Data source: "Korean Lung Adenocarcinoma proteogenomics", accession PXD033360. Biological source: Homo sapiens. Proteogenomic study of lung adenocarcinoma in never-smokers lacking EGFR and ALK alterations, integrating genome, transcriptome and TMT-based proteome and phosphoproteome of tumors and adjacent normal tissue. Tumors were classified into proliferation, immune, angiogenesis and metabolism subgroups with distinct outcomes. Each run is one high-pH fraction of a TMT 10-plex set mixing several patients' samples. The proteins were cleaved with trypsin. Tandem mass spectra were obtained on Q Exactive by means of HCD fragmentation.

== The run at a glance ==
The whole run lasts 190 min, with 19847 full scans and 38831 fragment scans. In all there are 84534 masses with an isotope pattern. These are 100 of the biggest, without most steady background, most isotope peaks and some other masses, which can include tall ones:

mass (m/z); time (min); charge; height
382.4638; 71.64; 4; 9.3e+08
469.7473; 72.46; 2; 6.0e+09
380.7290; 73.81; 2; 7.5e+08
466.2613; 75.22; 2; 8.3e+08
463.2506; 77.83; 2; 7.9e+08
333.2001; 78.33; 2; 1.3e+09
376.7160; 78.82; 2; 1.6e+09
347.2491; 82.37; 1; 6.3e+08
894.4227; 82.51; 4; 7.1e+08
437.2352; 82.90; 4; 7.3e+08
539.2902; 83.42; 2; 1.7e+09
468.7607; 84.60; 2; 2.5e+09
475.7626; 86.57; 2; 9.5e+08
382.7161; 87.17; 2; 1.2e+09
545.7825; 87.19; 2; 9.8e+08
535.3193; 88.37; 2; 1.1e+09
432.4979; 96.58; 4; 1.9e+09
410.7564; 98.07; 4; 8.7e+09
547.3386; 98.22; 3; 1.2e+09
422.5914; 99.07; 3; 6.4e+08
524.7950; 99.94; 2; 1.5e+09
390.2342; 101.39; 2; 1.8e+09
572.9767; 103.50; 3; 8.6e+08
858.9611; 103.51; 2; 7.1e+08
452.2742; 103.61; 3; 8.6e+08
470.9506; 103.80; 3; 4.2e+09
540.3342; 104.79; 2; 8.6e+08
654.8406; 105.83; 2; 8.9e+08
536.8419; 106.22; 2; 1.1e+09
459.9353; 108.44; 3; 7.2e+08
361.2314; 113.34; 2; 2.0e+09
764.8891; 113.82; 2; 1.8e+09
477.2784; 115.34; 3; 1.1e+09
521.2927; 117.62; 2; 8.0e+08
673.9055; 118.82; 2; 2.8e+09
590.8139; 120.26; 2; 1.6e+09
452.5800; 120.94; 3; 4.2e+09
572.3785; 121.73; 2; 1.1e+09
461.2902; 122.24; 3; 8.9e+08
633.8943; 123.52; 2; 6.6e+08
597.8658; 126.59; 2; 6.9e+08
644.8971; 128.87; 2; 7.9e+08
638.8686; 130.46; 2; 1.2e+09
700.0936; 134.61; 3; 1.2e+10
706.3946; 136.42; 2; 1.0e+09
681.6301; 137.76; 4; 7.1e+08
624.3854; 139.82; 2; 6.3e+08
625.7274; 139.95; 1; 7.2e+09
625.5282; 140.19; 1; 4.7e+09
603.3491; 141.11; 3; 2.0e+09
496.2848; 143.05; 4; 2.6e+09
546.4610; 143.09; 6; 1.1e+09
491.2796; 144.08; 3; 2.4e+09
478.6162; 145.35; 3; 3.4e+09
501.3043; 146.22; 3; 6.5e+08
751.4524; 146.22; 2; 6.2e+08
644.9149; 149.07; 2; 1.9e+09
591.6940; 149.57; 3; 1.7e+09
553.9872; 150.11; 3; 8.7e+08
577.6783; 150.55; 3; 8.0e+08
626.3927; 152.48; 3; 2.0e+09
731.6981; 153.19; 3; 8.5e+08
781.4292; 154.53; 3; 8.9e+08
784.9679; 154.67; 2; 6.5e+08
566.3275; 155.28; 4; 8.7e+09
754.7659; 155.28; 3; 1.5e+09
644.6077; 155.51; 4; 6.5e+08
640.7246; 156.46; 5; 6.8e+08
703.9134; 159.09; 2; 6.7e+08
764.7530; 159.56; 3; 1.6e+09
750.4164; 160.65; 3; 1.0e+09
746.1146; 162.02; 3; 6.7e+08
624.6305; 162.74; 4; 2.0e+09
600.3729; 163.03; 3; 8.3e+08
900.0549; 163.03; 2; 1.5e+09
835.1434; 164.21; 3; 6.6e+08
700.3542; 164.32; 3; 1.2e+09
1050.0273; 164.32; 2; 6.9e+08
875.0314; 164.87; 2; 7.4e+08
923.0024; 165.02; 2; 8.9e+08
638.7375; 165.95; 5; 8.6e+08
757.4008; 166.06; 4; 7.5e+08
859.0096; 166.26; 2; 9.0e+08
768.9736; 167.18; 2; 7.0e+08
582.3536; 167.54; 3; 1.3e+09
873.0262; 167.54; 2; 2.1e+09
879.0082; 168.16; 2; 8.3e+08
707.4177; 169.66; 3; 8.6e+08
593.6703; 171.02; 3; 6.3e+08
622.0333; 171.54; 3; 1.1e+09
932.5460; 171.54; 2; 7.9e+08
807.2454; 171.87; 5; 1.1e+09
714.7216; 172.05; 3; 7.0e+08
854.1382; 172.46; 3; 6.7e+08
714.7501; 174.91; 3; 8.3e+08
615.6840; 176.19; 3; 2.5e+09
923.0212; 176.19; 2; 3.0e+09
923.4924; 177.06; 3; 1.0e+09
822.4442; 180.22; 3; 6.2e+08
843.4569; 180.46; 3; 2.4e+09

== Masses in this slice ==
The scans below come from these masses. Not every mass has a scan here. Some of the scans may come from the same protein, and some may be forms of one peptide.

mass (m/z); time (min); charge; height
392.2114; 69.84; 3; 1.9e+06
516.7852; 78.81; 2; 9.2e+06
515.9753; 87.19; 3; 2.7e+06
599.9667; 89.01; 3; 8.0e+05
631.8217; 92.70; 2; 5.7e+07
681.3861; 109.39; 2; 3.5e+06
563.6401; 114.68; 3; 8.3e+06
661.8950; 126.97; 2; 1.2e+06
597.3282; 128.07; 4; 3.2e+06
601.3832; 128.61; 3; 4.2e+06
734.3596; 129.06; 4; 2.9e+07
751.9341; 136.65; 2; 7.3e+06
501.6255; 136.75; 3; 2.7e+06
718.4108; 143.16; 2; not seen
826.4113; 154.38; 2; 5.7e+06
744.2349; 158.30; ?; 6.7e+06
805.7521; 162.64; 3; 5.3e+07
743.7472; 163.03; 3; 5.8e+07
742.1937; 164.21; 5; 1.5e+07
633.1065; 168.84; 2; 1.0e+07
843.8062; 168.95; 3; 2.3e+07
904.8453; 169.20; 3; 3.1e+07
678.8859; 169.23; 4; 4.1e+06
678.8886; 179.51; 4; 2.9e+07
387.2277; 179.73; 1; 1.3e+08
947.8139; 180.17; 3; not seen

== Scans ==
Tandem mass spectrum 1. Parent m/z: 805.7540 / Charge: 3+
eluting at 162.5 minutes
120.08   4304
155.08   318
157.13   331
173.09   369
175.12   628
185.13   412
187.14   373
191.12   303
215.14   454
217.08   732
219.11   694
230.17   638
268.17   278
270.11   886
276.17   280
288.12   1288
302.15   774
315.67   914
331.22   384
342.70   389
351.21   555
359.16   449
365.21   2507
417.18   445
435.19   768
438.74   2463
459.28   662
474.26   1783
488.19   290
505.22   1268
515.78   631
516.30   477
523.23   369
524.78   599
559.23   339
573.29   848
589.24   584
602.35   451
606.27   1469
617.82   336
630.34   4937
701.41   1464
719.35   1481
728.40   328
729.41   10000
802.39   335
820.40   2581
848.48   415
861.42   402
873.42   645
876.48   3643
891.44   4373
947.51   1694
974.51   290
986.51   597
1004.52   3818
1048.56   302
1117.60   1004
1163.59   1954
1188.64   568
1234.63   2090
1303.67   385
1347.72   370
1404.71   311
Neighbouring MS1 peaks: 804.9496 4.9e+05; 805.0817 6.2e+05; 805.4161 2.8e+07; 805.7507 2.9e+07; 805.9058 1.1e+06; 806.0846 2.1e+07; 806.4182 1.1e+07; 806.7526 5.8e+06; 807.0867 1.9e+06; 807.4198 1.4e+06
Shortlist: none found

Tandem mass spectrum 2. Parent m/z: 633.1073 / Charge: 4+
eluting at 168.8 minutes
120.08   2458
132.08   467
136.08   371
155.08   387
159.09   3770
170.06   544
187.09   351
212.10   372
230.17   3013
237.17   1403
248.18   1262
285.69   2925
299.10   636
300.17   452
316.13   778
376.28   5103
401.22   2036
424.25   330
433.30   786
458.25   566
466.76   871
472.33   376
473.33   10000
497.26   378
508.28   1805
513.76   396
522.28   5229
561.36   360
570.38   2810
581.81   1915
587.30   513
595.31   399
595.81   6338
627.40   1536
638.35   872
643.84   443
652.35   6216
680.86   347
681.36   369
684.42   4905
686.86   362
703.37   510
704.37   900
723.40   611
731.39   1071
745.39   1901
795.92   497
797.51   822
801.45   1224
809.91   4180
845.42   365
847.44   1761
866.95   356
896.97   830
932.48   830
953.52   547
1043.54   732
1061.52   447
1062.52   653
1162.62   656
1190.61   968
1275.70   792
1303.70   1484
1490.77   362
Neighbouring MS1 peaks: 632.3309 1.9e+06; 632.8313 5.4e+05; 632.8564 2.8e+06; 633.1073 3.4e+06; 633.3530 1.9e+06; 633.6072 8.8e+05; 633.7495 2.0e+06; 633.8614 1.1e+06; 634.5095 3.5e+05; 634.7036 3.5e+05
Shortlist:
* (+229.16)-RVSNDNQFLWELIGGPPK(+229.16) isolated at M+1 [99%]
Source protein: Thrombospondin-2 (THBS2, P35442)
Fragment annotation:
376.28,y1
473.33,y2
237.17,y2 2+
570.38,y3
285.69,y3 2+
627.40,y4
684.42,y5
797.51,y6
801.45,b5
401.22,b5 2+
458.25,b6 2+
1043.54,b7
522.28,b7 2+
1190.61,b8
595.81,b8 2+
1303.70,b9
652.35,b9 2+
745.39,b10 2+
809.91,b11 2+
513.76,b7-NH3 2+
587.30,b8-NH3 2+
643.84,b9-NH3 2+
1162.62,a8
1275.70,a9
155.08,int(GP)
212.10,int(GGP)
300.17,int(LW)
316.13,int(WE)
120.08,immonium F
159.09,immonium W
230.17,whole tag

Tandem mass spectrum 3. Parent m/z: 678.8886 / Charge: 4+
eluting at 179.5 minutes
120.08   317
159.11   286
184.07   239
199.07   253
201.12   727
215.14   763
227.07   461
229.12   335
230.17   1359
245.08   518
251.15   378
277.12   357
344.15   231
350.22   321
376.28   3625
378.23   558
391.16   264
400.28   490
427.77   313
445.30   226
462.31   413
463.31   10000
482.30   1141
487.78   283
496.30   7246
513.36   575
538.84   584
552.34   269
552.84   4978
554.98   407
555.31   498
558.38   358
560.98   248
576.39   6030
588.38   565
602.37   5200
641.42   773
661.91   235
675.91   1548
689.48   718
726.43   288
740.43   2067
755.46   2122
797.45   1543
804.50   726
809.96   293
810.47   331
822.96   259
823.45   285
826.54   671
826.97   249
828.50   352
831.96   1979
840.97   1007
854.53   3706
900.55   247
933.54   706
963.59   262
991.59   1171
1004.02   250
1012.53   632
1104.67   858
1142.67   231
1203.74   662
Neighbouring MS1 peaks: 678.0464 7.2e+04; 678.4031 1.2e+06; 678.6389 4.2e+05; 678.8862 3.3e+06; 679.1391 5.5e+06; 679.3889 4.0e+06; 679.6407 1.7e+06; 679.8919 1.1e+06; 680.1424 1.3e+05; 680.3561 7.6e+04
Shortlist:
* (+229.16)-GLLQNVHLVFENSVEDILSK(+229.16) [99%]
Source protein: Thrombospondin-2 (THBS2, P35442)
Fragment annotation:
376.28,y1
463.31,y2
576.39,y3
689.48,y4
804.50,y5
933.54,y6
400.28,b2
513.36,b3
641.42,b4
755.46,b5
854.53,b6
991.59,b7
496.30,b7 2+
1104.67,b8
552.84,b8 2+
1203.74,b9
602.37,b9 2+
675.91,b10 2+
740.43,b11 2+
797.45,b12 2+
840.97,b13 2+
1012.53,b16 2+
445.30,y2-H2O
558.38,y3-H2O
487.78,b7-NH3 2+
831.96,b13-H2O 2+
1004.02,b16-NH3 2+
826.54,a6
963.59,a7
201.12,int(LS)
227.07,int(ED-H2O)
229.12,int(VE)
245.08,int(ED)
251.15,int(HL)
277.12,int(FE)
344.15,int(VED)
350.22,int(VHL)
391.16,int(FEN)
120.08,immonium F
230.17,whole tag

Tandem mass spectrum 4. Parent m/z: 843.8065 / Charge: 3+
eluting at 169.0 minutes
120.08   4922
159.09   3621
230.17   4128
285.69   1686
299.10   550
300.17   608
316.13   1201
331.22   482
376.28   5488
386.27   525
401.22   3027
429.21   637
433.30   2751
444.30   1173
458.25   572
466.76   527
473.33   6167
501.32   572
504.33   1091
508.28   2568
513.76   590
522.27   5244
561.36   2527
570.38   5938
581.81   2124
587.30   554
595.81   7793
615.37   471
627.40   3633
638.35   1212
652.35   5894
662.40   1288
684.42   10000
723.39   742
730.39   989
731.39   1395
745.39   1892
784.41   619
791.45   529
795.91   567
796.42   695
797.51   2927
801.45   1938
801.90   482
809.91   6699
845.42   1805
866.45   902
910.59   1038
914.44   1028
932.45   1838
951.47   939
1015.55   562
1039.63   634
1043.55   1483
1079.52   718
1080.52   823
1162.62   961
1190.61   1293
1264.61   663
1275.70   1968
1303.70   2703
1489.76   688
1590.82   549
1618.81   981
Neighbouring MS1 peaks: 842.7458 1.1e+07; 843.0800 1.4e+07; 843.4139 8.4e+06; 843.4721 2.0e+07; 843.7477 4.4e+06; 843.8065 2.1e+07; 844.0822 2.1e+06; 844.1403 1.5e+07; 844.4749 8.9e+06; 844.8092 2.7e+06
Shortlist:
* (+229.16)-RVSNDNQFLWELIGGPPK(+229.16) isolated at M+1 [99%]
Source protein: Thrombospondin-2 (THBS2, P35442)
Fragment annotation:
376.28,y1
473.33,y2
570.38,y3
285.69,y3 2+
627.40,y4
684.42,y5
797.51,y6
910.59,y7
1039.63,y8
386.27,b1
401.22,b5 2+
458.25,b6 2+
1043.55,b7
522.27,b7 2+
1190.61,b8
595.81,b8 2+
1303.70,b9
652.35,b9 2+
1489.76,b10
745.39,b10 2+
1618.81,b11
809.91,b11 2+
866.45,b12 2+
784.41,b5-NH3
513.76,b7-NH3 2+
587.30,b8-NH3 2+
1015.55,a7
1162.62,a8
1275.70,a9
1590.82,a11
300.17,int(LW)
316.13,int(WE)
429.21,int(LWE)
120.08,immonium F
159.09,immonium W
230.17,whole tag

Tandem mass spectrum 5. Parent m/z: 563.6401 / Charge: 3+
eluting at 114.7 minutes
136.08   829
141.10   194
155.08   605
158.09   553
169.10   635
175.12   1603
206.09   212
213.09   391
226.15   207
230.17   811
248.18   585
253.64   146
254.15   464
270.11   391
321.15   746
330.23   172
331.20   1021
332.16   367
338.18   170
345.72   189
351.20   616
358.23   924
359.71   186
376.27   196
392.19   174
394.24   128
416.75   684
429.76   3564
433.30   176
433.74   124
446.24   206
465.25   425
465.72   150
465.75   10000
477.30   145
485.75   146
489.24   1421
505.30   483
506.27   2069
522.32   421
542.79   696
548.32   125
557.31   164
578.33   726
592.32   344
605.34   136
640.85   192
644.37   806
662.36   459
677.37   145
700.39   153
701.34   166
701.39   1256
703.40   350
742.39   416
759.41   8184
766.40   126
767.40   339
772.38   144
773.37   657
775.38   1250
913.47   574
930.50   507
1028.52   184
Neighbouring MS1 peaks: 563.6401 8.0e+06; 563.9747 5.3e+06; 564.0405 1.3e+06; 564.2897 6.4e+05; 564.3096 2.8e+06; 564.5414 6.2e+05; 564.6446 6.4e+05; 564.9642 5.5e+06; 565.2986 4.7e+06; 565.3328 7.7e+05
Shortlist:
* (+229.16)-QFRGPDPGVPAYR [99%]
Source protein: Thrombospondin-2 (THBS2, P35442)
Fragment annotation:
175.12,y1
338.18,y2
506.27,y4
253.64,y4 2+
605.34,y5
662.36,y6
759.41,y7
1028.52,y10
358.23,b1
505.30,b2
331.20,b3 2+
359.71,b4 2+
930.50,b6
465.75,b6 2+
542.79,b8 2+
592.32,b9 2+
640.85,b10 2+
158.09,y1-NH3
321.15,y2-NH3
392.19,y3-NH3
489.24,y4-NH3
742.39,y7-NH3
644.37,b3-NH3
701.39,b4-NH3
351.20,b4-NH3 2+
913.47,b6-NH3
330.23,a1
477.30,a2
141.10,int(PA-CO)
155.08,int(GP)
169.10,int(PA)
213.09,int(PD)
254.15,int(PGV)
270.11,int(GPD)
332.16,int(PAY)
136.08,immonium Y
230.17,whole tag

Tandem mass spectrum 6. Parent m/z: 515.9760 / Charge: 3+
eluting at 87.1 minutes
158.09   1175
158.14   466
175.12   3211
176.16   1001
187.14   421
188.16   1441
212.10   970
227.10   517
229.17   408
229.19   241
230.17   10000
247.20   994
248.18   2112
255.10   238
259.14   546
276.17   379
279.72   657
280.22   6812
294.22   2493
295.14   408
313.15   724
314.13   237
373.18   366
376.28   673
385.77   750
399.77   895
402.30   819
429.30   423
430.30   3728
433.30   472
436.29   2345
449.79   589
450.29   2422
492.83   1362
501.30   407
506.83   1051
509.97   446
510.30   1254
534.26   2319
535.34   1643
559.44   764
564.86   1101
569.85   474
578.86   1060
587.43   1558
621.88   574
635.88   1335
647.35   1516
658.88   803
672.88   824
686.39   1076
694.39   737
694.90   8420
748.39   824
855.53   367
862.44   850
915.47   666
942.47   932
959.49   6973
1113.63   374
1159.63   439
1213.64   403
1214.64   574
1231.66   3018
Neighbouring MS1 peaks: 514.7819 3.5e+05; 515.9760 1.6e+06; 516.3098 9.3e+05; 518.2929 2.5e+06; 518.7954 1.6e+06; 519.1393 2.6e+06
Shortlist:
* (+229.16)-K(+229.16)PNTLGSNTR [99%]
Source protein: UDP-glucuronosyltransferase 2B15 (UGT2B15, P54855) (or a close relative)
Fragment annotation:
175.12,y1
276.17,y2
534.26,y5
647.35,y6
748.39,y7
862.44,y8
959.49,y9
587.43,b1
294.22,b1 2+
399.77,b3 2+
450.29,b4 2+
506.83,b5 2+
535.34,b6 2+
578.86,b7 2+
635.88,b8 2+
158.09,y1-NH3
259.14,y2-NH3
373.18,y3-NH3
942.47,y9-NH3
569.85,b7-H2O 2+
559.44,a1
509.97,prec-H2O 3+
510.30,prec-NH3 3+
295.14,int(PNT-H2O)
313.15,int(PNT)
230.17,whole tag

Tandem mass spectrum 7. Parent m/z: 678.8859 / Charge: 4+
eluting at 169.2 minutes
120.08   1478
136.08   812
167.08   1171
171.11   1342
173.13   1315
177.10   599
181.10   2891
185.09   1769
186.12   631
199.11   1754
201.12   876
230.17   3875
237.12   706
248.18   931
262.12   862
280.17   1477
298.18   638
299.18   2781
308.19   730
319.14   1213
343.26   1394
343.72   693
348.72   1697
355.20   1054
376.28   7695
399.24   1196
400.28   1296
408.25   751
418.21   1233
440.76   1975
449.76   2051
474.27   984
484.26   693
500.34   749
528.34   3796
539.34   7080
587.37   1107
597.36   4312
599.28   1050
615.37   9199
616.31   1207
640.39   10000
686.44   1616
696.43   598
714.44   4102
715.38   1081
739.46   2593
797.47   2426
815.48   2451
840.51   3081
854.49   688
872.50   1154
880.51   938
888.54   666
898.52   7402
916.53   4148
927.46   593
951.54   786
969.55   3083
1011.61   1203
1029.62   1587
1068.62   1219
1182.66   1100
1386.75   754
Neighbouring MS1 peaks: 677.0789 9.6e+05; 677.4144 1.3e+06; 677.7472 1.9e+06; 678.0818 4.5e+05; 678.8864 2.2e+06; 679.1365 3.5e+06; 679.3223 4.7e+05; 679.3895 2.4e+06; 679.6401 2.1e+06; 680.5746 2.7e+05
Shortlist:
* (+229.16)-LGQSVTTIPTVGFNVETVTYK(+229.16) [99%]
Source protein: ADP-ribosylation factor 6 (ARF6, P62330)
Fragment annotation:
376.28,y1
539.34,y2
640.39,y3
739.46,y4
840.51,y5
969.55,y6
1068.62,y7
1182.66,y8
1386.75,y10
343.26,b1
400.28,b2
528.34,b3
615.37,b4
714.44,b5
815.48,b6
916.53,b7
1029.62,b8
951.54,y6-H2O
597.36,b4-H2O
696.43,b5-H2O
797.47,b6-H2O
898.52,b7-H2O
1011.61,b8-H2O
500.34,a3
587.37,a4
686.44,a5
888.54,a7
171.11,int(PT-CO)
173.13,int(VT-CO)
181.10,int(PT-H2O)
199.11,int(PT)
201.12,int(VT)
262.12,int(FN)
280.17,int(PTV-H2O)
298.18,int(PTV)
319.14,int(GFN)
355.20,int(PTVG)
418.21,int(VGFN)
616.31,int(PTVGFN)
120.08,immonium F
136.08,immonium Y
230.17,whole tag

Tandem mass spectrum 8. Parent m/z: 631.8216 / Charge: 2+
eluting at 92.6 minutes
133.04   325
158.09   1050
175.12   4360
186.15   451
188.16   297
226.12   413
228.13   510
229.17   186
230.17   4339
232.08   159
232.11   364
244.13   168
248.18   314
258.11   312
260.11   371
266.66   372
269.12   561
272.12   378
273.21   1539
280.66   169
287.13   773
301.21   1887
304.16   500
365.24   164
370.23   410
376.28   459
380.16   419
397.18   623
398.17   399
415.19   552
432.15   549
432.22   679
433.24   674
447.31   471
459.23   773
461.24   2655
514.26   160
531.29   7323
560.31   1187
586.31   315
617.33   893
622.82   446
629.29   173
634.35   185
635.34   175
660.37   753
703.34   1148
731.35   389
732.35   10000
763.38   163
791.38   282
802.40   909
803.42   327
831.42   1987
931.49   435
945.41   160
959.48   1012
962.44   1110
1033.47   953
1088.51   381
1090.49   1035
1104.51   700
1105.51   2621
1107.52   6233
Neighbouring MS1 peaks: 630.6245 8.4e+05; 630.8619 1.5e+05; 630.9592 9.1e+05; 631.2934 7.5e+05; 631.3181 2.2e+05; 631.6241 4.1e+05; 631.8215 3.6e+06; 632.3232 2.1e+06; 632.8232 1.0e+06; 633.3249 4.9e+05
Shortlist:
* (+229.16)-AC(+57.02)VGDVQER [99%]
Source protein: Thrombospondin-2 (THBS2, P35442)
Fragment annotation:
175.12,y1
304.16,y2
432.22,y3
531.29,y4
703.34,y6
802.40,y7
962.44,y8
301.21,b1
461.24,b2
560.31,b3
617.33,b4
732.35,b5
831.42,b6
959.48,b7
158.09,y1-NH3
287.13,y2-NH3
415.19,y3-NH3
514.26,y4-NH3
629.29,y5-NH3
945.41,y8-NH3
273.21,a1
433.24,a2
931.49,a7
622.82,prec-H2O 2+
228.13,int(VQ)
232.11,int(C(+57.02)V-CO)
258.11,int(QE)
260.11,int(C(+57.02)V)
272.12,int(VGD)
432.15,int(C(+57.02)VGD)
133.04,immonium C(cam)
230.17,whole tag

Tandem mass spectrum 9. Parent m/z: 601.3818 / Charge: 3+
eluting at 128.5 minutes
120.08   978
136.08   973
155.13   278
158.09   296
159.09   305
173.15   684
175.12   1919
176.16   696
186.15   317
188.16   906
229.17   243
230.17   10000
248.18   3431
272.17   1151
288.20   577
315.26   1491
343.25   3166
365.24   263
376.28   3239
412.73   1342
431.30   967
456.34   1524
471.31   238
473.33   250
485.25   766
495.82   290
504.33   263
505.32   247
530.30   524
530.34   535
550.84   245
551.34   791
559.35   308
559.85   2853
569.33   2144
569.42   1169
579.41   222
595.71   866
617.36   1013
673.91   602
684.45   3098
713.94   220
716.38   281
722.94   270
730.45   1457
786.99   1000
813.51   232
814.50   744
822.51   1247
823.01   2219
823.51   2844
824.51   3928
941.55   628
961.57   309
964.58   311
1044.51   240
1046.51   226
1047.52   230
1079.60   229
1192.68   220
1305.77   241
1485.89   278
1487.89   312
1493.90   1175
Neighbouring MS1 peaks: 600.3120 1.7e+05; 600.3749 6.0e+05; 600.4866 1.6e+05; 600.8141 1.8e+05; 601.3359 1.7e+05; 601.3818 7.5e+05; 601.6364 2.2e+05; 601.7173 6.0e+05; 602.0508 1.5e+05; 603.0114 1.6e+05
Shortlist:
* (+229.16)-LLLDQEQK(+229.16)K(+229.16) [98%]
Source protein: DnaJ homolog subfamily C member 8 (DNAJC8, O75937)
Fragment annotation:
376.28,y1
431.30,y3 2+
495.82,y4 2+
559.85,y5 2+
617.36,y6 2+
673.91,y7 2+
730.45,y8 2+
343.25,b1
456.34,b2
569.42,b3
684.45,b4
941.55,b6
713.94,b8 2+
550.84,y5-H2O 2+
551.34,y5-NH3 2+
315.26,a1
595.71,prec-NH3 3+
230.17,whole tag

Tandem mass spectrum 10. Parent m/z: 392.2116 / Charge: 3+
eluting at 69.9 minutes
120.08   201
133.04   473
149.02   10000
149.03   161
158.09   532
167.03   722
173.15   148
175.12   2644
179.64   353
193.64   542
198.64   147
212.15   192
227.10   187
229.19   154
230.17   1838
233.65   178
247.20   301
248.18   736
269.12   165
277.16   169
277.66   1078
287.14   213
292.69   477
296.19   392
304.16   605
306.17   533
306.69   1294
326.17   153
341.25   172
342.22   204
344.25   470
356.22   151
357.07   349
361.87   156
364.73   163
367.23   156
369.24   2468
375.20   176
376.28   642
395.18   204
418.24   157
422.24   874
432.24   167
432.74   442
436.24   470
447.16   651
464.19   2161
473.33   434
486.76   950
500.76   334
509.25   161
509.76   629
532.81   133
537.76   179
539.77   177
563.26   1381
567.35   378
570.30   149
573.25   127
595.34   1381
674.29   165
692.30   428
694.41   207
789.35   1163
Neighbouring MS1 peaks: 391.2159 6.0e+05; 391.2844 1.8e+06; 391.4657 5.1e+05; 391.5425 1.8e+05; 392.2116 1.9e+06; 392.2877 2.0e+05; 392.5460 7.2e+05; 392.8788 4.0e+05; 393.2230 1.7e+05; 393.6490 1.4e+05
Shortlist:
* (+229.16)-RPEVC(+57.02)ER [99%]
Source protein: Thrombospondin-2 (THBS2, P35442)
Fragment annotation:
175.12,y1
304.16,y2
464.19,y3
563.26,y4
692.30,y5
789.35,y6
395.18,y6 2+
193.64,b1 2+
306.69,b3 2+
356.22,b4 2+
436.24,b5 2+
500.76,b6 2+
158.09,y1-NH3
287.14,y2-NH3
447.16,y3-NH3
674.29,y5-H2O
233.65,b2-NH3 2+
595.34,b3-NH3
694.41,b4-NH3
326.17,int(PEV)
133.04,immonium C(cam)
230.17,whole tag

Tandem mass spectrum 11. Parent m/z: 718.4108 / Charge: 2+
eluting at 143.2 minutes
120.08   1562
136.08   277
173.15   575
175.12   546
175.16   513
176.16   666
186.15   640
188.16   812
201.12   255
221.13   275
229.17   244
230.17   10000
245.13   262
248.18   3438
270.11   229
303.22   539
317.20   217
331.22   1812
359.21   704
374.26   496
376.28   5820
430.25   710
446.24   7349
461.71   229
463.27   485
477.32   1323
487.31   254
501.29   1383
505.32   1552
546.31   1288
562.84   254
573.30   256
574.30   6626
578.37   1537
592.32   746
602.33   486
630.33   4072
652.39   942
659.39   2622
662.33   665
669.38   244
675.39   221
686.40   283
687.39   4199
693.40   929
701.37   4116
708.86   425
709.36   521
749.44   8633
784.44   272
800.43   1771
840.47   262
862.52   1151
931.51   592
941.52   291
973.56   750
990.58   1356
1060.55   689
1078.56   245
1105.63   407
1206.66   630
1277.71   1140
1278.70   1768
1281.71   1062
Shortlist:
* (+229.16)-TDQLPFEK(+229.16) [99%]
Source protein: Dual specificity protein phosphatase 12 (DUSP12, Q9UNI6)
Fragment annotation:
376.28,y1
505.32,y2
652.39,y3
749.44,y4
862.52,y5
990.58,y6
331.22,b1
446.24,b2
574.30,b3
687.39,b4
784.44,b5
931.51,b6
1060.55,b7
487.31,y2-H2O
973.56,y6-NH3
669.38,b4-H2O
303.22,a1
546.31,a3
659.39,a4
245.13,int(PF)
120.08,immonium F
230.17,whole tag

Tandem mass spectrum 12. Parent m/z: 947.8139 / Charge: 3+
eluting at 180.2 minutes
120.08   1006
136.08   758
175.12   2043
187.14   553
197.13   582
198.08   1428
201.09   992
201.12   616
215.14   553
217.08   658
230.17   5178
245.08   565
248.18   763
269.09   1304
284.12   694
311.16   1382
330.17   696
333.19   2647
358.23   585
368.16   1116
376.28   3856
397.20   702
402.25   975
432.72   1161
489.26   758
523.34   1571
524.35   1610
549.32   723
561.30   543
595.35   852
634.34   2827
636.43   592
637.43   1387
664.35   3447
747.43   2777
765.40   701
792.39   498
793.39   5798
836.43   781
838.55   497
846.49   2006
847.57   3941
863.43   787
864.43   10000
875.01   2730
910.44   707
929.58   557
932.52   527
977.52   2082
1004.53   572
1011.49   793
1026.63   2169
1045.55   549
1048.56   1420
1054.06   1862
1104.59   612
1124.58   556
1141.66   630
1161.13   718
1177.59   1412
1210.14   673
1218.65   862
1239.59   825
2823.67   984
Shortlist:
* (+229.16)-QFEIVSNGPADTLDLTYWIDGTR isolated at M+1 [65%]
* (+229.16)-QFEIVSN(+0.98)GPADTLDLTYWIDGTR [35%]
A deamidated peptide is hard to tell from a heavier isotope of the unmodified one.
Source protein: Thrombospondin-2 (THBS2, P35442)
Fragment annotation, taking the likeliest candidate:
175.12,y1
333.19,y3
561.30,y5
910.44,y7
1011.49,y8
1124.58,y9
1239.59,y10
358.23,b1
634.34,b3
747.43,b4
846.49,b5
1104.59,b8
120.08,immonium F
136.08,immonium Y
230.17,whole tag

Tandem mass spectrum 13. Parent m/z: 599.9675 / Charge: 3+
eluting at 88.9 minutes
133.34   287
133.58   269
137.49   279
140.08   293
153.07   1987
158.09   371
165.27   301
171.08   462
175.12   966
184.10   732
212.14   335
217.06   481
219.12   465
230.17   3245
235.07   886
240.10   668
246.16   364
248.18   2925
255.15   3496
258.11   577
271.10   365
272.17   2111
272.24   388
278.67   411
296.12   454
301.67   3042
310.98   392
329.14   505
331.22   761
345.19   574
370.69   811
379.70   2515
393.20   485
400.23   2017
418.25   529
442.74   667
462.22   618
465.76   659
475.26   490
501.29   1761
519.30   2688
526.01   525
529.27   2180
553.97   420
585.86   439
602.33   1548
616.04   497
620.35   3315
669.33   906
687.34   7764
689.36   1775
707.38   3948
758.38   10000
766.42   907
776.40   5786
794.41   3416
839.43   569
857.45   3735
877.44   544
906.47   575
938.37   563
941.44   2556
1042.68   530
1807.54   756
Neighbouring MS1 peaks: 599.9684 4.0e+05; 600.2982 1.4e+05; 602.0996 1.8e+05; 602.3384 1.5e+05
Shortlist:
* (+229.16)-TSTTSSM(+15.99)VASAEQPR [99%]
Source protein: Protein phosphatase inhibitor 2 (PPP1R2, P41236) (or a close relative)
Fragment annotation:
175.12,y1
272.17,y2
400.23,y3
529.27,y4
687.34,y6
758.38,y7
379.70,y7 2+
857.45,y8
331.22,b1
418.25,b2
519.30,b3
620.35,b4
707.38,b5
794.41,b6
941.44,b7
158.09,y1-NH3
255.15,y2-NH3
669.33,y6-H2O
839.43,y8-H2O
501.29,b3-H2O
602.33,b4-H2O
689.36,b5-H2O
776.40,b6-H2O
766.42,a6
217.06,int(SM(+15.99)-H2O)
235.07,int(SM(+15.99))
240.10,int(EQ-H2O)
258.11,int(EQ)
329.14,int(AEQ)
230.17,whole tag

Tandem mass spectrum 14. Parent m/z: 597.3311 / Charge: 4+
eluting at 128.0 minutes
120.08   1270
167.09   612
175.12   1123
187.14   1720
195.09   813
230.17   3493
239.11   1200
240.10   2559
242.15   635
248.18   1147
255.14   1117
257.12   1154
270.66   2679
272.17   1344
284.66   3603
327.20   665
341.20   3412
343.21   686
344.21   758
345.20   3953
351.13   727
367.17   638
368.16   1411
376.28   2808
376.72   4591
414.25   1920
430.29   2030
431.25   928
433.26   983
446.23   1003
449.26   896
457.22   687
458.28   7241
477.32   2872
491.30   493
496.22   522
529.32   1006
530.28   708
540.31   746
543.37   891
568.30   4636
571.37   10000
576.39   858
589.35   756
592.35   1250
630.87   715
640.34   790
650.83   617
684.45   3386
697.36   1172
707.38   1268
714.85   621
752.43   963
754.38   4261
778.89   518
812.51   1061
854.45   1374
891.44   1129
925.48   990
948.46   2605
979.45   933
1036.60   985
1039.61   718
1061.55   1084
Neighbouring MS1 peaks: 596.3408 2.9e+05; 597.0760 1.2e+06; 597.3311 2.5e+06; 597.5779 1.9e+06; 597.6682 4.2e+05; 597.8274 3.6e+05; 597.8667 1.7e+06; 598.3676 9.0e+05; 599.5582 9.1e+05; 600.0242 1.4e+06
Shortlist:
* (+229.16)-DILLQQQQQLGHGGPEAAPR isolated at M+1 [90%]
Source protein: Interferon regulatory factor 2-binding protein 2 (IRF2BP2, Q7Z5L9)
Fragment annotation:
175.12,y1
272.17,y2
343.21,y3
414.25,y4
640.34,y6
697.36,y7
754.38,y8
891.44,y9
446.23,y9 2+
948.46,y10
1061.55,y11
345.20,b1
458.28,b2
571.37,b3
684.45,b4
812.51,b5
255.14,y2-NH3
650.83,y13-NH3 2+
714.85,y14-NH3 2+
778.89,y15-NH3 2+
430.29,a2
543.37,a3
167.09,int(GH-CO)
195.09,int(GH)
242.15,int(LQ)
257.12,int(QQ)
230.17,whole tag

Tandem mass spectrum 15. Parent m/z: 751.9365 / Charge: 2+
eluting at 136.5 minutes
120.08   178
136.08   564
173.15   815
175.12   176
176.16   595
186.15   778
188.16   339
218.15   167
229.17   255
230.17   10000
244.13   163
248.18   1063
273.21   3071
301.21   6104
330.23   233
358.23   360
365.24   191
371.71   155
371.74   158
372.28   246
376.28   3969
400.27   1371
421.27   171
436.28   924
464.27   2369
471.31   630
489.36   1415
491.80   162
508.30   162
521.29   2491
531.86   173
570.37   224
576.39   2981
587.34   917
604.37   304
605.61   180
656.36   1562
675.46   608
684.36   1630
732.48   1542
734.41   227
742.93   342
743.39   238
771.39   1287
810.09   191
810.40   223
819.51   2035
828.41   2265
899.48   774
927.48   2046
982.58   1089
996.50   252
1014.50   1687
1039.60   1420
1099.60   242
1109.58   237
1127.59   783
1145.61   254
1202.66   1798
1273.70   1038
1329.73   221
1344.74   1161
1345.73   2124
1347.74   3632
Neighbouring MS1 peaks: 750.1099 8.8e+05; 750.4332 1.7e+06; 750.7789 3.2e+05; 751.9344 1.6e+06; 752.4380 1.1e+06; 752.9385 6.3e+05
Shortlist:
* (+229.16)-AYGYSGVSLK(+229.16) [99%]
Source protein: Thrombospondin-2 (THBS2, P35442)
Fragment annotation:
376.28,y1
489.36,y2
576.39,y3
675.46,y4
732.48,y5
819.51,y6
982.58,y7
491.80,y7 2+
1039.60,y8
1202.66,y9
301.21,b1
464.27,b2
521.29,b3
684.36,b4
771.39,b5
828.41,b6
927.48,b7
1014.50,b8
1127.59,b9
358.23,y5-NH3 2+
810.40,b6-H2O
996.50,b8-H2O
1109.58,b9-H2O
273.21,a1
436.28,a2
656.36,a4
743.39,a5
899.48,a7
1099.60,a9
742.93,prec-H2O 2+
244.13,int(SGV)
136.08,immonium Y
230.17,whole tag

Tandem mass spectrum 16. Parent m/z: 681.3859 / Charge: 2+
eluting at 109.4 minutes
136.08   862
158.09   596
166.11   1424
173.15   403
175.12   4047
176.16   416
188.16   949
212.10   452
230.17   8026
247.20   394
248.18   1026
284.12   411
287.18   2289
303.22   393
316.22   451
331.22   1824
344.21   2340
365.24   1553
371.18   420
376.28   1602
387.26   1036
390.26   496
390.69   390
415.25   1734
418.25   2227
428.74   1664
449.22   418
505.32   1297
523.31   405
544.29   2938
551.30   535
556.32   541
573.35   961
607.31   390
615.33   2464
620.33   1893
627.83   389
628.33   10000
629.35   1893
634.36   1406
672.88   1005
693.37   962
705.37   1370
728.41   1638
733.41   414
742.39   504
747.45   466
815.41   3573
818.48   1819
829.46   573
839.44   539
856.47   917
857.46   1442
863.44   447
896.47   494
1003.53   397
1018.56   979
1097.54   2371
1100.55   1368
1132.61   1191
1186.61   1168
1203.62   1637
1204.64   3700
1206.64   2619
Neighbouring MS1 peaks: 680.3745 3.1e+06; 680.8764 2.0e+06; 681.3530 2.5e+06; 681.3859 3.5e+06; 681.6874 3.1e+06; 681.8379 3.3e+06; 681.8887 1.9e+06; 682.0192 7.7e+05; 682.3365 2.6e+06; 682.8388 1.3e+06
Shortlist:
* (+229.16)-NAEALEEK(+229.16) [99%]
Source protein: Protein diaphanous homolog 2 (DIAPH2, O60879)
Fragment annotation:
376.28,y1
505.32,y2
634.36,y3
747.45,y4
818.48,y5
1018.56,y7
344.21,b1
415.25,b2
544.29,b3
615.33,b4
728.41,b5
857.46,b6
316.22,a1
387.26,a2
829.46,a6
672.88,prec-NH3 2+
230.17,whole tag

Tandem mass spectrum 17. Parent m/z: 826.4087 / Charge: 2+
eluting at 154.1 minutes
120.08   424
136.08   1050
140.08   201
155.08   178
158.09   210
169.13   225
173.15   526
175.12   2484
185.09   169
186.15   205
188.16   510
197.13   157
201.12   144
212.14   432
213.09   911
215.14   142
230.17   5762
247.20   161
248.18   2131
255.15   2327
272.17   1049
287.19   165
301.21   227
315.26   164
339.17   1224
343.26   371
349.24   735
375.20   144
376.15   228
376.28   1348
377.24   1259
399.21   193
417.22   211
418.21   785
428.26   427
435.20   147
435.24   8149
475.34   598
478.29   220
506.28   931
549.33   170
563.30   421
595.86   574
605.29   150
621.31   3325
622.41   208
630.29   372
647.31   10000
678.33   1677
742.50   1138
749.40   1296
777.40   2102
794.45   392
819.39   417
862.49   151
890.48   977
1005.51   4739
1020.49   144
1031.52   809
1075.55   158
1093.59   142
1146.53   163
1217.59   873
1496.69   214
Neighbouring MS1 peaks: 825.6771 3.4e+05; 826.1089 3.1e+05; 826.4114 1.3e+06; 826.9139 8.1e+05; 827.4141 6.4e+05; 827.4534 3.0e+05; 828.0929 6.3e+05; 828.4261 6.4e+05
Shortlist:
* (+229.16)-FEDGVLDPDYPR [99%]
Source protein: Vitronectin (VTN, P04004)
Fragment annotation:
175.12,y1
272.17,y2
435.24,y3
647.31,y5
1031.52,y9
377.24,b1
506.28,b2
621.31,b3
678.33,b4
777.40,b5
890.48,b6
1005.51,b7
1217.59,b9
158.09,y1-NH3
255.15,y2-NH3
417.22,y3-H2O
418.21,y3-NH3
630.29,y5-NH3
349.24,a1
478.29,a2
749.40,a5
862.49,a6
185.09,int(DP-CO)
213.09,int(DP)
376.15,int(PDY)
120.08,immonium F
136.08,immonium Y
230.17,whole tag

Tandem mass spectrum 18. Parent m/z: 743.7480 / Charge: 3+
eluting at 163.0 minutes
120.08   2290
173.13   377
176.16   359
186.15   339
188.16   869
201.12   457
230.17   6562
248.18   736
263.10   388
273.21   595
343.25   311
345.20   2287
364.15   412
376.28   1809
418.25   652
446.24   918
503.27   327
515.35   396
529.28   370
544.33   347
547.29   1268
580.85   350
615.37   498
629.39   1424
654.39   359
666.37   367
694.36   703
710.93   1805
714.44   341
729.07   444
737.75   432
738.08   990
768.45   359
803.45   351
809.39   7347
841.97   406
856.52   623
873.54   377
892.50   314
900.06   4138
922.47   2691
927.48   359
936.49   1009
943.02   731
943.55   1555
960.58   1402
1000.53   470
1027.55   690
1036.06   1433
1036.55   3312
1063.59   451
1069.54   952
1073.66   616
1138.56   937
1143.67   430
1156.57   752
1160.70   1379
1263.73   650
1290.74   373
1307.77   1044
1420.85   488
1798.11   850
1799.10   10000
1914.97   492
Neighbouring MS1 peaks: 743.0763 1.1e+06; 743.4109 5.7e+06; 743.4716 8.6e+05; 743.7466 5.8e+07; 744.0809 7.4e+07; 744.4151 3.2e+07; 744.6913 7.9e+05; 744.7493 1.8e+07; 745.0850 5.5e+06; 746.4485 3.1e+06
Shortlist:
* (+229.16)-DTTFDLFSISNINRK(+229.16) [99%]
Source protein: Thrombospondin-2 (THBS2, P35442)
Fragment annotation:
376.28,y1
873.54,y5
960.58,y6
1073.66,y7
1160.70,y8
580.85,y8 2+
1307.77,y9
654.39,y9 2+
1420.85,y10
710.93,y10 2+
768.45,y11 2+
841.97,y12 2+
892.50,y13 2+
943.02,y14 2+
345.20,b1
446.24,b2
547.29,b3
694.36,b4
809.39,b5
922.47,b6
1069.54,b7
1156.57,b8
927.48,b14 2+
515.35,y2-NH3
629.39,y3-NH3
856.52,y5-NH3
943.55,y6-NH3
1143.67,y8-NH3
1290.74,y9-NH3
529.28,b3-H2O
1138.56,b8-H2O
418.25,a2
666.37,a4
737.75,prec-H2O 3+
738.08,prec-NH3 3+
173.13,int(SI-CO)
201.12,int(SI)
263.10,int(FD)
364.15,int(TFD)
120.08,immonium F
230.17,whole tag

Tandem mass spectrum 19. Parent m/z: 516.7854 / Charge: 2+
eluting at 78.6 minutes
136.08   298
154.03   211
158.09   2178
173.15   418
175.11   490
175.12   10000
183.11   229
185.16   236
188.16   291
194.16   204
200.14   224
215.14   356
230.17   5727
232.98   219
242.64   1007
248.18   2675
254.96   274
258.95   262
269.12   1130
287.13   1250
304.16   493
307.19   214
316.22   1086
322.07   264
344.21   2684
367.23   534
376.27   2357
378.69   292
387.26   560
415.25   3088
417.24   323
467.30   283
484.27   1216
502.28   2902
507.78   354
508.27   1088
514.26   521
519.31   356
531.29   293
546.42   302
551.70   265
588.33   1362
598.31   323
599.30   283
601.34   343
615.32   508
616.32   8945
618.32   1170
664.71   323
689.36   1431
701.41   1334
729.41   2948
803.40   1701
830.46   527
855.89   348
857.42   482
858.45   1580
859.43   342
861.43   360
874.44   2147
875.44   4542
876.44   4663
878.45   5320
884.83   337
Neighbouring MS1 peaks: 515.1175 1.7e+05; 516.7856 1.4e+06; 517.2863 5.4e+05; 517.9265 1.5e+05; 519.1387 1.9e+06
Shortlist:
* (+229.16)-NASNLER [99%]
Source protein: Leucine zipper protein 1 (LUZP1, Q86V48)
Fragment annotation:
175.12,y1
304.16,y2
417.24,y3
531.29,y4
618.32,y5
689.36,y6
344.21,b1
415.25,b2
502.28,b3
616.32,b4
729.41,b5
858.45,b6
158.09,y1-NH3
287.13,y2-NH3
514.26,y4-NH3
484.27,b3-H2O
598.31,b4-H2O
599.30,b4-NH3
316.22,a1
387.26,a2
588.33,a4
701.41,a5
830.46,a6
507.78,prec-H2O 2+
508.27,prec-NH3 2+
230.17,whole tag

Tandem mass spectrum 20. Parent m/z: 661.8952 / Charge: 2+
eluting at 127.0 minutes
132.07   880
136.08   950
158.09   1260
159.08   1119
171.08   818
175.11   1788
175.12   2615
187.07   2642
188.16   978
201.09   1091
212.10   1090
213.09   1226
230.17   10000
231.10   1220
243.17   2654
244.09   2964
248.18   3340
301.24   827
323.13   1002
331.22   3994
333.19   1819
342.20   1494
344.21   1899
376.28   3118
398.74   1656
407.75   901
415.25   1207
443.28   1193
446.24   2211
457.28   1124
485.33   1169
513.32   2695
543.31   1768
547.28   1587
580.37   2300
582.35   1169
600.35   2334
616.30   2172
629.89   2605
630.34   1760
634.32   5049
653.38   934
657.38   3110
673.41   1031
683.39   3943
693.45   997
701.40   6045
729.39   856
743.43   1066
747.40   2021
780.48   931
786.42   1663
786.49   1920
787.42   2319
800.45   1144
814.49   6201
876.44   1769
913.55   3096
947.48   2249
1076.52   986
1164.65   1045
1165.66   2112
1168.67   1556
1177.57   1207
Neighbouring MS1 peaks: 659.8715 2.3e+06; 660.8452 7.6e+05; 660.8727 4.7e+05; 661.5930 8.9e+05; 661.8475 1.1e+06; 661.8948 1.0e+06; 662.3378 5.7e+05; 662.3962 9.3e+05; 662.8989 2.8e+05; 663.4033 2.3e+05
Shortlist:
* (+229.16)-NAQSLGFK(+229.16) [90%]
Source protein: Protein diaphanous homolog 2 (DIAPH2, O60879)
Fragment annotation:
376.28,y1
580.37,y3
693.45,y4
780.48,y5
344.21,b1
415.25,b2
543.31,b3
630.34,b4
743.43,b5
800.45,b6
653.38,prec-NH3 2+
230.17,whole tag

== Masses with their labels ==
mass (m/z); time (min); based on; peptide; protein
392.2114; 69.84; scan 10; (+229.16)-RPEVC(+57.02)ER; THBS2
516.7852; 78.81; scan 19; (+229.16)-NASNLER; LUZP1
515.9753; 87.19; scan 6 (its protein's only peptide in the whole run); (+229.16)-K(+229.16)PNTLGSNTR; UGT2B15 (or a close relative) (rests on one peptide)
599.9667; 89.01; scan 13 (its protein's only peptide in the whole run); (+229.16)-TSTTSSM(+15.99)VASAEQPR; PPP1R2 (or a close relative) (rests on one peptide)
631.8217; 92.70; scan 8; (+229.16)-AC(+57.02)VGDVQER; THBS2
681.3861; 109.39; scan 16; (+229.16)-NAEALEEK(+229.16); DIAPH2
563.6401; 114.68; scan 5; (+229.16)-QFRGPDPGVPAYR; THBS2
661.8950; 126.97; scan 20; (+229.16)-NAQSLGFK(+229.16); DIAPH2
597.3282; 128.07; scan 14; (+229.16)-DILLQQQQQLGHGGPEAAPR isolated at M+1; IRF2BP2
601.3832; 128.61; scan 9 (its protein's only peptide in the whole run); (+229.16)-LLLDQEQK(+229.16)K(+229.16); DNAJC8 (rests on one peptide)
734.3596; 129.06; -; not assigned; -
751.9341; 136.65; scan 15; (+229.16)-AYGYSGVSLK(+229.16); THBS2
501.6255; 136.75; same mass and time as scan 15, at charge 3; (+229.16)-AYGYSGVSLK(+229.16); THBS2
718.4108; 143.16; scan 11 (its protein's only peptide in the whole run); (+229.16)-TDQLPFEK(+229.16); DUSP12 (rests on one peptide)
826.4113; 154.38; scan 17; (+229.16)-FEDGVLDPDYPR; VTN
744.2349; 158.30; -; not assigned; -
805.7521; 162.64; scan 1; not assigned; -
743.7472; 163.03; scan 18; (+229.16)-DTTFDLFSISNINRK(+229.16); THBS2
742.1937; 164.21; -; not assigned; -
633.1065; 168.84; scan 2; (+229.16)-RVSNDNQFLWELIGGPPK(+229.16) isolated at M+1; THBS2
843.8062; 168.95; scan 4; (+229.16)-RVSNDNQFLWELIGGPPK(+229.16) isolated at M+1; THBS2
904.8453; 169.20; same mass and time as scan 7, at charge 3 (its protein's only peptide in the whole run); (+229.16)-LGQSVTTIPTVGFNVETVTYK(+229.16); ARF6 (rests on one peptide)
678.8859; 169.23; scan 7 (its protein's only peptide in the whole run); (+229.16)-LGQSVTTIPTVGFNVETVTYK(+229.16); ARF6 (rests on one peptide)
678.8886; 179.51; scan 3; (+229.16)-GLLQNVHLVFENSVEDILSK(+229.16); THBS2
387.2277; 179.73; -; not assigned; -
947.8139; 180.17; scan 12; (+229.16)-QFEIVSNGPADTLDLTYWIDGTR isolated at M+1 (uncertain); THBS2

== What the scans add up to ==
- Scans 2, 3, 4, 5, 8, 10, 12, 15 and 18: 8 peptides of Thrombospondin-2 (THBS2, P35442). These scans cover residues 24-38, 44-56, 112-134, 204-223, 262-268, 296-313, 532-540 and 1057-1066 of its 1172 residues.
- Scans 16 and 20: 2 peptides of Protein diaphanous homolog 2 (DIAPH2, O60879). These scans cover residues 687-694 and 850-857 of its 1101 residues.